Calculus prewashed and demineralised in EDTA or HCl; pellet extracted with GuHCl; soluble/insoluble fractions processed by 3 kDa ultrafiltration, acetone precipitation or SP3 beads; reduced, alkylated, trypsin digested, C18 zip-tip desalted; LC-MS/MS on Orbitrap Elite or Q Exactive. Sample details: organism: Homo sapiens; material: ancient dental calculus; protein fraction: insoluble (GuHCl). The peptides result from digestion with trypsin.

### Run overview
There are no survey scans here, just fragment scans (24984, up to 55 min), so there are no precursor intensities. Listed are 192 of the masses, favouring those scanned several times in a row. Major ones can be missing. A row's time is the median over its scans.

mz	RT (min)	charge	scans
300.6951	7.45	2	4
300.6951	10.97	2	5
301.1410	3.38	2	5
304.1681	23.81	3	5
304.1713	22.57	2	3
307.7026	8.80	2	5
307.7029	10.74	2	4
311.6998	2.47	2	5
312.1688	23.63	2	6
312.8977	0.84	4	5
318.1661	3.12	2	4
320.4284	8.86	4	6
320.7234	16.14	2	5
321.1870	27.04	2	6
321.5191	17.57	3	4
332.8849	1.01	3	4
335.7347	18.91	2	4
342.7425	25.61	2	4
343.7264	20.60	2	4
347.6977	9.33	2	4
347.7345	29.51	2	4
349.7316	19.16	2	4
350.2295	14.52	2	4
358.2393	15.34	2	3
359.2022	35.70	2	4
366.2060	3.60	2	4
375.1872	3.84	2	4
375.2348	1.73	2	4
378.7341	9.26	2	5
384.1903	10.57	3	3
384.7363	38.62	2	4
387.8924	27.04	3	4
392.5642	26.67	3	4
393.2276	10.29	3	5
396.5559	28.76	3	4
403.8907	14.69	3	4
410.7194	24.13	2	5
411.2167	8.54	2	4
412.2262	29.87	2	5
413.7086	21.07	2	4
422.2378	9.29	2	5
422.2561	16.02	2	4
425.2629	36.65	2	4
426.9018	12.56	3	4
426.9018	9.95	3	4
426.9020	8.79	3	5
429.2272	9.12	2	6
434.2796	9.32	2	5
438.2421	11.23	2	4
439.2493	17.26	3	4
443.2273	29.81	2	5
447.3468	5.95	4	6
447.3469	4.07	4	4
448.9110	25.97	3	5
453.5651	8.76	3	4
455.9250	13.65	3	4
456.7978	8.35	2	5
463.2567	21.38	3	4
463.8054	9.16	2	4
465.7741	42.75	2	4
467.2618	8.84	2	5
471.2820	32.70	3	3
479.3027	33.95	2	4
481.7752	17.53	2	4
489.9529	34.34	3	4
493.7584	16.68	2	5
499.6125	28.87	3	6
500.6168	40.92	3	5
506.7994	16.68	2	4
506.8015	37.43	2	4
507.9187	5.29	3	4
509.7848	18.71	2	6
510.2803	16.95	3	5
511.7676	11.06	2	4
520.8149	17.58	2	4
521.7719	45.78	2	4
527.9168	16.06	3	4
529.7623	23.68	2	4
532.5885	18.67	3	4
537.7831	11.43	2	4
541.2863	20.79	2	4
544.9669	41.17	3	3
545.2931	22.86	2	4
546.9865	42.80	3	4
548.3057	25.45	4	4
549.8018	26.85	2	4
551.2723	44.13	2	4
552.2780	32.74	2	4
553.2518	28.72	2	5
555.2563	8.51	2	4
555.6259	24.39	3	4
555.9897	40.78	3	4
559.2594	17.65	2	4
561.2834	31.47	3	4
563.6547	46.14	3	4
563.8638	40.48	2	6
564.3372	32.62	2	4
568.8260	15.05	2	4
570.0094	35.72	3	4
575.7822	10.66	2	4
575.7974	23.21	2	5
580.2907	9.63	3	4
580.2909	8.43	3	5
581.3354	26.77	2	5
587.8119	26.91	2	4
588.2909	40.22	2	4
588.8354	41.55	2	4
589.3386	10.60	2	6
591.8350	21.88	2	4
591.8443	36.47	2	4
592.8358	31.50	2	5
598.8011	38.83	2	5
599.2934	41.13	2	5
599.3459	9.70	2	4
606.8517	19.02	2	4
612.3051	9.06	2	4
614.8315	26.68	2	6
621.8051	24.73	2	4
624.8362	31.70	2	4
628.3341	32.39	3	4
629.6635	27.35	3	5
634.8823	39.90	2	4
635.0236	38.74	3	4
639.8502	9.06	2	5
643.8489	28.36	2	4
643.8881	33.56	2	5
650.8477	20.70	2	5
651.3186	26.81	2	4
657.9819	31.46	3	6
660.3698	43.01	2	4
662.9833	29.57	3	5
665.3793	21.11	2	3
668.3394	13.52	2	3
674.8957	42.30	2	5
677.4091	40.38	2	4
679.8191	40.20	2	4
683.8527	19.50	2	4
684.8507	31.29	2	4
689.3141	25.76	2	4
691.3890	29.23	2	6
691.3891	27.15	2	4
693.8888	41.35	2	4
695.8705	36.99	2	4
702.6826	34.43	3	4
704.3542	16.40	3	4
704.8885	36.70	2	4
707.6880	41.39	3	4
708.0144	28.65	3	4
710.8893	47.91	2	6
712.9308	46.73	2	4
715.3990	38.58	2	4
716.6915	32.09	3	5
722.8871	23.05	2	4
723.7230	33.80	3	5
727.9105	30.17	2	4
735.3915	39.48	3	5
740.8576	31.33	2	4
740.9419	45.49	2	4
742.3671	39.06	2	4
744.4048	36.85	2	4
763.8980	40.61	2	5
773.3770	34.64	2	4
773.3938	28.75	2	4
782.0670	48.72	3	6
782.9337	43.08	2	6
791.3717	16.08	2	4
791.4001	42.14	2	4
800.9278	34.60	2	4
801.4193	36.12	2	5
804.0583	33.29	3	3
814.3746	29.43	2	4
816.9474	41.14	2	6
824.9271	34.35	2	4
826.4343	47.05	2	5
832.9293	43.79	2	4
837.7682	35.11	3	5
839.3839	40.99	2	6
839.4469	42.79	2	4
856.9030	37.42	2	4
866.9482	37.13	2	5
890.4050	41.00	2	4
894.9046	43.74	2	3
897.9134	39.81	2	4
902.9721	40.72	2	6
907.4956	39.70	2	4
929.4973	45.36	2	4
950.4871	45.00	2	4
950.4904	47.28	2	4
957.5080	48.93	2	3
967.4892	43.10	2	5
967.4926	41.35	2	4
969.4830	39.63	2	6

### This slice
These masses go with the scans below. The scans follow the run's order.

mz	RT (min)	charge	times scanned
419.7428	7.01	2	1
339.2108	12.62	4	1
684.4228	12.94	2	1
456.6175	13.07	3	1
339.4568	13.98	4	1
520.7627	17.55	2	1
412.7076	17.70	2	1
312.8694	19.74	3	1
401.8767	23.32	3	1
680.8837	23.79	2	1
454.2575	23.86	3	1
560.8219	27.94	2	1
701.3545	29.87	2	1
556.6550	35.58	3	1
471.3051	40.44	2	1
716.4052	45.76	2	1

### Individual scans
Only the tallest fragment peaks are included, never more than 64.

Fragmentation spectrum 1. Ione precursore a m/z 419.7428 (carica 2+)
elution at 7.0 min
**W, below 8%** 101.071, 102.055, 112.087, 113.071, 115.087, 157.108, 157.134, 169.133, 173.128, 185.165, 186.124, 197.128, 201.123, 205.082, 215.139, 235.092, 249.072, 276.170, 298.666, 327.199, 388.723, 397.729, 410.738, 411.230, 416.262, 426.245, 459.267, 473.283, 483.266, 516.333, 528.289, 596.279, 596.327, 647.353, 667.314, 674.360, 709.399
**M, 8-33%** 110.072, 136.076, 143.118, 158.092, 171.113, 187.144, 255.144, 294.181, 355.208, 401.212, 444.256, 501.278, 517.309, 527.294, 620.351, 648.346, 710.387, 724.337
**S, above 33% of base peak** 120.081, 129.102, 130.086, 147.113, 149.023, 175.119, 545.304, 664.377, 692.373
Top hit: RVSTTFK (prob. 0.85)
Peak identities: 147.11 = y1; 294.18 = y2; 444.26 = b4; 545.30 = b5; 692.37 = b6; 129.10 = y1-18; 130.09 = y1-17; 276.17 = y2-18; 426.25 = b4-18; 527.29 = b5-18; 674.36 = b6-18; 416.26 = a4; 517.31 = a5; 664.38 = a6; 410.74 = parent-18^2+; 411.23 = parent-17^2+; 112.09 = imm(R-17); 120.08 = imm(F)

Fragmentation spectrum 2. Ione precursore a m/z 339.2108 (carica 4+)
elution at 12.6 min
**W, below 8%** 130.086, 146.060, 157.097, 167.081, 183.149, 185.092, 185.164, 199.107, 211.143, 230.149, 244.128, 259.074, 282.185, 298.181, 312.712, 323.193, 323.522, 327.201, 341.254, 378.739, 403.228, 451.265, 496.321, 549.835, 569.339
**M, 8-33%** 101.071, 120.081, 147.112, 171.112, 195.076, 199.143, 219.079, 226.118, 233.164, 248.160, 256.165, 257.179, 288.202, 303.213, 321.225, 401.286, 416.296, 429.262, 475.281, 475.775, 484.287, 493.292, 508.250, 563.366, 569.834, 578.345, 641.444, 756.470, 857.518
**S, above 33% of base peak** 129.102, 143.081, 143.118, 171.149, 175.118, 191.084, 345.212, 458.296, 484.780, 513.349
Top hit: VVGLQTDKPLKR (prob. 0.99)
Peak identities: 175.12 = y1; 303.21 = y2; 416.30 = y3; 513.35 = y4; 257.18 = y4^2+; 641.44 = y5; 321.23 = y5^2+; 756.47 = y6; 378.74 = y6^2+; 857.52 = y7; 429.26 = y7^2+; 493.29 = y8^2+; 549.84 = y9^2+; 578.35 = y10^2+; 199.14 = b2; 256.17 = b3; 496.32 = y4-17; 312.71 = y5-17^2+; 484.29 = y8-18^2+; 484.78 = y8-17^2+; 569.34 = y10-18^2+; 569.83 = y10-17^2+; 171.15 = a2; 129.10 = internal-VG-28; 143.12 = internal-GL-28; 157.10 = internal-VG; 171.11 = internal-GL; 183.15 = internal-PL-28; 211.14 = internal-PL; 244.13 = internal-DK; 101.07 = imm(Q)

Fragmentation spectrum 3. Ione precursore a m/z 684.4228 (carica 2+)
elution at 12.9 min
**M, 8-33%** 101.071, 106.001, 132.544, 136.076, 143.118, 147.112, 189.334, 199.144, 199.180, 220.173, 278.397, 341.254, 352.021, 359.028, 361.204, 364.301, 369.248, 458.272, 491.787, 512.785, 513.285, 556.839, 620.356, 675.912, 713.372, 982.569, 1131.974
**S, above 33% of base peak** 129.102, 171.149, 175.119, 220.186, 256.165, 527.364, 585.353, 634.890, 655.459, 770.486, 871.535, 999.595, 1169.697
Compared with scan 2, this peptide measures about 14.02 Da heavier. Recurring here: scan 2's b2, b3 and y1. Moved by the same mass, divided by the ion's charge: scan 2's y4 to 527.36, y5 to 655.46, y6 to 770.49, y7 to 871.54, y9^2+ to 556.84.
Top hit: VVGLQTDKPLK[Methyl]R (prob. 0.85)
Peak identities: 175.12 = y1; 527.36 = y4; 655.46 = y5; 770.49 = y6; 871.54 = y7; 999.60 = y8; 556.84 = y9^2+; 1169.70 = y10; 585.35 = y10^2+; 634.89 = y11^2+; 199.14 = b2; 256.17 = b3; 369.25 = b4; 982.57 = y8-17; 491.79 = y8-17^2+; 171.15 = a2; 341.25 = a4; 675.91 = parent-17^2+; 101.07 = imm(Q)

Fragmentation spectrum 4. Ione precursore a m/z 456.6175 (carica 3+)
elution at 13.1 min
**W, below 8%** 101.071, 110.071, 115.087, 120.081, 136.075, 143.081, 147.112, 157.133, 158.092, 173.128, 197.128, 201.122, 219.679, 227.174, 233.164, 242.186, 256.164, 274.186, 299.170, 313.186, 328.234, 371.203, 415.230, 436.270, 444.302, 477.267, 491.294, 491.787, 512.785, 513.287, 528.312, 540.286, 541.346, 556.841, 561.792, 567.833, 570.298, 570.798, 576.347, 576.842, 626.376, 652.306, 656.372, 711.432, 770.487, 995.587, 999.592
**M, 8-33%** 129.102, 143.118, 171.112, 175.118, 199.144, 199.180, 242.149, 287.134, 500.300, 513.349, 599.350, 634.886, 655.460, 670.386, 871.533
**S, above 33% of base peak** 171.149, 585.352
The same neutral mass as scan 3, at another charge and at about the same time. A modification may sit on another residue here, which would move the fragments between the two sites. Shared peaks include that scan's y1, y5, y6, y7, y8, y9^2+, y10^2+ and y11^2+.
Top hit: VVGLQTDK[Methyl]PLKR (prob. 0.90)
Peak identities: 175.12 = y1; 513.35 = y4; 655.46 = y5; 328.23 = y5^2+; 770.49 = y6; 871.53 = y7; 436.27 = y7^2+; 999.59 = y8; 500.30 = y8^2+; 556.84 = y9^2+; 585.35 = y10^2+; 634.89 = y11^2+; 199.14 = b2; 256.16 = b3; 158.09 = y1-17; 491.29 = y8-18^2+; 491.79 = y8-17^2+; 576.35 = y10-18^2+; 576.84 = y10-17^2+; 626.38 = y11-17^2+; 171.15 = a2; 143.12 = internal-GL-28; 171.11 = internal-GL; 242.15 = internal-LQ; 242.19 = internal-LK; 299.17 = internal-GLQ; 101.07 = imm(Q)

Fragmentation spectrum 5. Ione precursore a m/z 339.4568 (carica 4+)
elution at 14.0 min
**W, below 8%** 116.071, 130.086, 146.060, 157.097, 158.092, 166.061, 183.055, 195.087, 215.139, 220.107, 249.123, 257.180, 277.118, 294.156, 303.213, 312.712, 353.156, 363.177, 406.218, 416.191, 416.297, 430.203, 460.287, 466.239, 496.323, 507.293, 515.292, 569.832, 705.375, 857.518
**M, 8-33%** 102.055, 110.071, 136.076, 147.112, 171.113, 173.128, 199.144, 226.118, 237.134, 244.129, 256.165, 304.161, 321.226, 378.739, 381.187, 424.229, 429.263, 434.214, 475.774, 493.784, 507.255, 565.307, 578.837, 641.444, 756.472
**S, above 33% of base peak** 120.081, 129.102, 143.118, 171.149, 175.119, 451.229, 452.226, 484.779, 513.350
Relative to scan 2, the neutral mass is about 0.98 Da heavier. The peaks in common include that scan's y4, y4^2+, y5, y5^2+, y6, y6^2+, y7 and y7^2+. Moved by the same mass, divided by the ion's charge: that scan's y8^2+ to 493.78, y10^2+ to 578.84.
Top hit: VVGLQ[Deamidated]TDKPLKR (prob. 0.99)
Peak identities: 175.12 = y1; 303.21 = y2; 416.30 = y3; 513.35 = y4; 257.18 = y4^2+; 641.44 = y5; 321.23 = y5^2+; 756.47 = y6; 378.74 = y6^2+; 857.52 = y7; 429.26 = y7^2+; 493.78 = y8^2+; 578.84 = y10^2+; 199.14 = b2; 256.17 = b3; 158.09 = y1-17; 496.32 = y4-17; 312.71 = y5-17^2+; 484.78 = y8-18^2+; 569.83 = y10-18^2+; 171.15 = a2

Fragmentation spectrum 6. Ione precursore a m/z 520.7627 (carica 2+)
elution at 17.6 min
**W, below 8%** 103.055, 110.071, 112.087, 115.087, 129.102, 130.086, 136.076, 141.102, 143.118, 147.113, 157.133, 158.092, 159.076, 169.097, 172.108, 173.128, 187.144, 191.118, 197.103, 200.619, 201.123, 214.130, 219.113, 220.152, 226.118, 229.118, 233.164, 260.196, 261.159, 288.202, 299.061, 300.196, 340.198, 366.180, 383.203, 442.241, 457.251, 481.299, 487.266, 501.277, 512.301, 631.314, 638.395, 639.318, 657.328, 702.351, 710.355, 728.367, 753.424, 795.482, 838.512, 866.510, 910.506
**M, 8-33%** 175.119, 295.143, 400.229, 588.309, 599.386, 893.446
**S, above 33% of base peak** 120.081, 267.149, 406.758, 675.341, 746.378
Top hit: FFASSTPAGR (prob. 0.99)
Peak identities: 175.12 = y1; 400.23 = y4; 501.28 = y5; 588.31 = y6; 675.34 = y7; 746.38 = y8; 893.45 = y9; 295.14 = b2; 366.18 = b3; 158.09 = y1-17; 214.13 = y2-18; 383.20 = y4-17; 657.33 = y7-18; 728.37 = y8-18; 267.15 = a2; 141.10 = internal-PA-28; 159.08 = internal-AS; 169.10 = internal-PA; 191.12 = internal-FA-28; 219.11 = internal-FA; 226.12 = internal-PAG; 112.09 = imm(R-17); 120.08 = imm(F)

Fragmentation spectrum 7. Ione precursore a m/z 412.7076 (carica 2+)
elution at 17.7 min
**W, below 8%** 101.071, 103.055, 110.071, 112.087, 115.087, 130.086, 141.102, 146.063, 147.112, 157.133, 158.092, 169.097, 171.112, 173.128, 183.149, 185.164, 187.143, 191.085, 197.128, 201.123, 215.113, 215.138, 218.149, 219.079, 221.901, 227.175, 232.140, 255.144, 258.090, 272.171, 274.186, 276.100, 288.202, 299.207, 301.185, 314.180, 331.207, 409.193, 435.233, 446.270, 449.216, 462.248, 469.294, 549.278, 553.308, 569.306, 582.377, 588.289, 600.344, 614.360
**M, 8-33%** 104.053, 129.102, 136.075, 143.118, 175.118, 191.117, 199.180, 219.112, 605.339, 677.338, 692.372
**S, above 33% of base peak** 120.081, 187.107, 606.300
Top hit: FAGSMVGR (prob. 0.99)
Peak identities: 175.12 = y1; 232.14 = y2; 331.21 = y3; 462.25 = y4; 549.28 = y5; 606.30 = y6; 677.34 = y7; 219.11 = b2; 158.09 = y1-17; 215.11 = y2-17; 314.18 = y3-17; 588.29 = y6-18; 191.12 = a2; 191.09 = internal-SM-28; 219.08 = internal-SM; 258.09 = internal-GSM-18; 276.10 = internal-GSM; 104.05 = imm(M); 112.09 = imm(R-17); 120.08 = imm(F)

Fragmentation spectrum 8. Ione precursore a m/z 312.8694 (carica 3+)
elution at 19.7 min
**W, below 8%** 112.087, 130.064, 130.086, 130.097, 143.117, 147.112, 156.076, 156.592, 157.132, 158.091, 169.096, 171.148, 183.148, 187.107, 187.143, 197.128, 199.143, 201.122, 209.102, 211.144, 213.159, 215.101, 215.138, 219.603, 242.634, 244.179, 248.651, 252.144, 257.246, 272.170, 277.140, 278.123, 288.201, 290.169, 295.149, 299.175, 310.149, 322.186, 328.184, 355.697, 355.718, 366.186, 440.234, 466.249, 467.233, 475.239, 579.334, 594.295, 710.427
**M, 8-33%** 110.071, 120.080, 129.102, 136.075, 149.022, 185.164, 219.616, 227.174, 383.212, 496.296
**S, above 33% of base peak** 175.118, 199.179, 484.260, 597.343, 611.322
Top hit: LILITAHR (prob. 0.90)
Peak identities: 175.12 = y1; 156.59 = y2^2+; 383.21 = y3; 484.26 = y4; 242.63 = y4^2+; 597.34 = y5; 299.18 = y5^2+; 710.43 = y6; 355.72 = y6^2+; 227.17 = b2; 158.09 = y1-17; 295.15 = y2-17; 366.19 = y3-17; 466.25 = y4-18; 467.23 = y4-17; 579.33 = y5-18; 290.17 = y5-18^2+; 199.18 = a2; 187.14 = internal-IT-28; 197.13 = internal-IT-18; 209.10 = internal-AH; 215.14 = internal-IT; 310.15 = internal-TAH; 110.07 = imm(H); 112.09 = imm(R-17)

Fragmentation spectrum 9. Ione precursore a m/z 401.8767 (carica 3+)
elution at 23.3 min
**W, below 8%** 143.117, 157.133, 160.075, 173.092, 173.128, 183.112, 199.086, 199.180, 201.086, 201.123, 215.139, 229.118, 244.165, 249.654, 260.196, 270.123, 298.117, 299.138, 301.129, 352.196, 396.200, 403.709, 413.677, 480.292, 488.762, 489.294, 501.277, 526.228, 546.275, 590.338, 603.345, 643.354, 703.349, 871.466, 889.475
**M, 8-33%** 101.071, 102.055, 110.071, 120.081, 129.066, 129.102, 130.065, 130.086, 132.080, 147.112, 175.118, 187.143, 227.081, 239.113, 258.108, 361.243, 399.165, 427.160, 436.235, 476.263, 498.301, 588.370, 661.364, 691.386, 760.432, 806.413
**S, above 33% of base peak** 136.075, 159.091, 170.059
Top hit: WGAEVYHTLK (prob. 0.99)
Peak identities: 147.11 = y1; 260.20 = y2; 361.24 = y3; 498.30 = y4; 249.65 = y4^2+; 661.36 = y5; 760.43 = y6; 889.48 = y7; 129.10 = y1-18; 130.09 = y1-17; 480.29 = y4-18; 643.35 = y5-18; 871.47 = y7-18; 436.24 = y7-18^2+; 396.20 = parent-17^3+; 258.11 = internal-GAE; 352.20 = internal-HTL; 102.06 = imm(E); 110.07 = imm(H); 136.08 = imm(Y); 159.09 = imm(W)

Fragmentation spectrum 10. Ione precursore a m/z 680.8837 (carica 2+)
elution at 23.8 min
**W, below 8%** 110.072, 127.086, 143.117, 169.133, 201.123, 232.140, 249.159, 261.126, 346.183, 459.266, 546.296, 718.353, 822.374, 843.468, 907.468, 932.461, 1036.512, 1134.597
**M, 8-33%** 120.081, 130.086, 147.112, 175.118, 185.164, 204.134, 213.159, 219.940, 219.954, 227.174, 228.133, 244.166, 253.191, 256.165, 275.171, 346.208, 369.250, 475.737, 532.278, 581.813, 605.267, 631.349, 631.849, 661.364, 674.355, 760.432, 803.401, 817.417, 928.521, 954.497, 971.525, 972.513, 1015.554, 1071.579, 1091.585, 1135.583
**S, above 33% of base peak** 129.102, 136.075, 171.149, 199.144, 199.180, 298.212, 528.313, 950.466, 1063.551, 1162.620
Top hit: VVVIFEGRDAAGK (prob. 0.99)
Peak identities: 147.11 = y1; 204.13 = y2; 275.17 = y3; 346.21 = y4; 674.36 = y7; 803.40 = y8; 950.47 = y9; 475.74 = y9^2+; 1063.55 = y10; 532.28 = y10^2+; 1162.62 = y11; 581.81 = y11^2+; 631.35 = y12^2+; 199.14 = b2; 298.21 = b3; 1015.55 = b9; 129.10 = y1-18; 130.09 = y1-17; 932.46 = y9-18; 171.15 = a2; 185.16 = internal-VI-28; 213.16 = internal-VI; 120.08 = imm(F); 631.85 = y12^2+ isotope

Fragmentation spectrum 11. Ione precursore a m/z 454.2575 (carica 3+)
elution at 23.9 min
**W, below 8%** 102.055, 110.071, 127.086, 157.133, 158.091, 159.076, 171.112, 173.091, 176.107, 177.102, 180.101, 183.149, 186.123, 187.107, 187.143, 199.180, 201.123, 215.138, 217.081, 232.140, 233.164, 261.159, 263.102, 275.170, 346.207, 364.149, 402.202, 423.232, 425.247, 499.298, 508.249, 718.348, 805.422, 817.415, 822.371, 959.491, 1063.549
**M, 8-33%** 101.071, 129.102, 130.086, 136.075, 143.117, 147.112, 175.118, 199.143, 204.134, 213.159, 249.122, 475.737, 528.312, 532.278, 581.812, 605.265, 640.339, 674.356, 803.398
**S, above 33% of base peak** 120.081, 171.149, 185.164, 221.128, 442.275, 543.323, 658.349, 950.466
The same neutral mass as scan 10, in a different charge state and at about the same time. The peaks in common include scan 10's y4, y7, y8, y9, y9^2+, y10, y10^2+ and y11^2+.
Top hit: VVVIFEGRDAAGK (prob. 0.99)
Peak identities: 147.11 = y1; 204.13 = y2; 275.17 = y3; 346.21 = y4; 674.36 = y7; 803.40 = y8; 402.20 = y8^2+; 950.47 = y9; 475.74 = y9^2+; 1063.55 = y10; 532.28 = y10^2+; 581.81 = y11^2+; 199.14 = b2; 129.10 = y1-18; 130.09 = y1-17; 186.12 = y2-18; 187.11 = y2-17; 171.15 = a2; 102.06 = imm(E); 120.08 = imm(F)

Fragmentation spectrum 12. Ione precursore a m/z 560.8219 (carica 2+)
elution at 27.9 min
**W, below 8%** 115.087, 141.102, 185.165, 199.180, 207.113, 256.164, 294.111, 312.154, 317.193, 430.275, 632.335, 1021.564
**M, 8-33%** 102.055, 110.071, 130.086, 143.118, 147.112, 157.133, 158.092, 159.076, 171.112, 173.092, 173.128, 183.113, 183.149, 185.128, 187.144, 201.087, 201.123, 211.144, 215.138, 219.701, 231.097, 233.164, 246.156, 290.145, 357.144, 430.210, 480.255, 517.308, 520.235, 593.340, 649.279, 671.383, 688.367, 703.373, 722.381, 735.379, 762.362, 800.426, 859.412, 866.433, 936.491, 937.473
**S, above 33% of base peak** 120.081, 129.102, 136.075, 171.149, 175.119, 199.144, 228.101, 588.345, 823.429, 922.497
Top hit: VVVTEIYAAR (prob. 0.99)
Peak identities: 175.12 = y1; 246.16 = y2; 317.19 = y3; 480.26 = y4; 593.34 = y5; 722.38 = y6; 823.43 = y7; 922.50 = y8; 1021.56 = y9; 199.14 = b2; 158.09 = y1-17; 171.15 = a2; 173.13 = internal-VT-28; 183.11 = internal-VT-18; 201.12 = internal-VT; 231.10 = internal-TE; 102.06 = imm(E); 136.08 = imm(Y)

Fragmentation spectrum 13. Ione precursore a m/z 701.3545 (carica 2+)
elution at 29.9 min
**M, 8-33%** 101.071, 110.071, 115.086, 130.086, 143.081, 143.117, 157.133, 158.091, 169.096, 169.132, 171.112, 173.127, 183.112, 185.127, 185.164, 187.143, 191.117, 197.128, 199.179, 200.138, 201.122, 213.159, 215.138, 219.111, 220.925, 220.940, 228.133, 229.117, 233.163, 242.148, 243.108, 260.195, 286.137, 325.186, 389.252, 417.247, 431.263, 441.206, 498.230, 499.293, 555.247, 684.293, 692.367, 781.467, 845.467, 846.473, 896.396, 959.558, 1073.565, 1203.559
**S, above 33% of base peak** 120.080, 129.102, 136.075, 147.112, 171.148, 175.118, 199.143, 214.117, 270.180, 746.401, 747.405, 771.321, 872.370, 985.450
Top hit: VVAFITSEGGPTSH (prob. 0.99)
Peak identities: 243.11 = y2; 441.21 = y4; 498.23 = y5; 555.25 = y6; 684.29 = y7; 771.32 = y8; 872.37 = y9; 985.45 = y10; 1203.56 = y12; 199.14 = b2; 270.18 = b3; 417.25 = b4; 171.15 = a2; 389.25 = a4; 286.14 = internal-PTS; 431.26 = internal-VAFI; 110.07 = imm(H); 120.08 = imm(F)

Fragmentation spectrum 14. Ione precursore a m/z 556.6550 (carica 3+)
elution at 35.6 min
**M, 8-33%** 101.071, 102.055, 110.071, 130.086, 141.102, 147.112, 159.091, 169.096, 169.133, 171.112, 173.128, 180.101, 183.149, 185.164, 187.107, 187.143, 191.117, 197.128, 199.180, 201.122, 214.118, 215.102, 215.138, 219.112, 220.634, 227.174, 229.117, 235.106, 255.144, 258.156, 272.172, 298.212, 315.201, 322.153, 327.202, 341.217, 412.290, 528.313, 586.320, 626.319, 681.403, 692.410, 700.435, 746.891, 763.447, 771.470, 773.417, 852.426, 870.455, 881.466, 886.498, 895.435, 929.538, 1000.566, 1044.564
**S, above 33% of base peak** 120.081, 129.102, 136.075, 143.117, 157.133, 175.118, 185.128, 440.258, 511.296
Top hit: KPLGTFELTGIAPAPR (prob. 0.99)
Peak identities: 175.12 = y1; 272.17 = y2; 440.26 = y4; 220.63 = y4^2+; 511.30 = y5; 681.40 = y7; 586.32 = y11^2+; 773.42 = b7; 886.50 = b8; 1044.56 = b10; 255.14 = y2-17; 102.06 = imm(E); 120.08 = imm(F)

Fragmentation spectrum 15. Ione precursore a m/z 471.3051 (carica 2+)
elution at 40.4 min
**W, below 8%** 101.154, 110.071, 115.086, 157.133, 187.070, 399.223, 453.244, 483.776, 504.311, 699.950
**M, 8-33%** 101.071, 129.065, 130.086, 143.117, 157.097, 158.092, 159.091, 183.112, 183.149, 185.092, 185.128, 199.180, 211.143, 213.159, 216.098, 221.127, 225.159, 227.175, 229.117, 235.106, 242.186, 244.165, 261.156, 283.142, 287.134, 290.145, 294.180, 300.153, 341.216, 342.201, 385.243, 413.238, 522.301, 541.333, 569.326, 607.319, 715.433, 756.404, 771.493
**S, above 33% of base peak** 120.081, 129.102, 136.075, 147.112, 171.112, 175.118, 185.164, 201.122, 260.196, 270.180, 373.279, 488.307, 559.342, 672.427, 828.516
Top hit: LGVIAN[Deamidated]LLK (prob. 0.99)
Peak identities: 147.11 = y1; 260.20 = y2; 373.28 = y3; 488.31 = y4; 559.34 = y5; 672.43 = y6; 771.49 = y7; 828.52 = y8; 171.11 = b2; 270.18 = b3; 569.33 = b6; 129.10 = y1-18; 130.09 = y1-17; 143.12 = a2; 242.19 = a3; 541.33 = a6; 157.10 = internal-GV; 157.13 = internal-IA-28; 185.13 = internal-IA; 185.16 = internal-VI-28; 187.07 = internal-AN[Deamidated]; 199.18 = internal-LL-28; 201.12 = internal-N[Deamidated]L-28; 213.16 = internal-VI; 227.18 = internal-LL; 229.12 = internal-N[Deamidated]L; 300.15 = internal-IAN[Deamidated]; 341.22 = internal-GVIA; 342.20 = internal-N[Deamidated]LL; 399.22 = internal-VIAN[Deamidated]; 413.24 = internal-IAN[Deamidated]L

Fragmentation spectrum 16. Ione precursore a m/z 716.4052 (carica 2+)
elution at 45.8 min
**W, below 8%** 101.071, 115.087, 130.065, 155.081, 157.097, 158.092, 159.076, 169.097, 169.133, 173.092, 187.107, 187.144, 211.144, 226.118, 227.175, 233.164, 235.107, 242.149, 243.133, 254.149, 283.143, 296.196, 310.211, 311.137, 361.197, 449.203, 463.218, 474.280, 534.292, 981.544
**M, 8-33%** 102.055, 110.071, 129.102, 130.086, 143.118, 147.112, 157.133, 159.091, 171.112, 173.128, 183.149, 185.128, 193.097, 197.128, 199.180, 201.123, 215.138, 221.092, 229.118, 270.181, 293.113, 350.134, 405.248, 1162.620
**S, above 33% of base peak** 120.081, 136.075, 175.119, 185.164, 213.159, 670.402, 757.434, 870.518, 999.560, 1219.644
Top hit: none found

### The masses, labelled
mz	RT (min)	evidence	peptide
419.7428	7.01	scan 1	RVSTTFK
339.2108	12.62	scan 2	VVGLQTDKPLKR
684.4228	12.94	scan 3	VVGLQTDKPLK[Methyl]R
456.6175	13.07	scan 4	VVGLQTDK[Methyl]PLKR
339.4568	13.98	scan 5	VVGLQ[Deamidated]TDKPLKR
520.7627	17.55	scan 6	FFASSTPAGR
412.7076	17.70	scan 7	FAGSMVGR
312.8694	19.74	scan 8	LILITAHR
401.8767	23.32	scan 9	WGAEVYHTLK
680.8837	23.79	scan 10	VVVIFEGRDAAGK
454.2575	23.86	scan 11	VVVIFEGRDAAGK
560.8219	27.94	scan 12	VVVTEIYAAR
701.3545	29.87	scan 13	VVAFITSEGGPTSH
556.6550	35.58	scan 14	KPLGTFELTGIAPAPR
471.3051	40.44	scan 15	LGVIAN[Deamidated]LLK
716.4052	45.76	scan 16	not assigned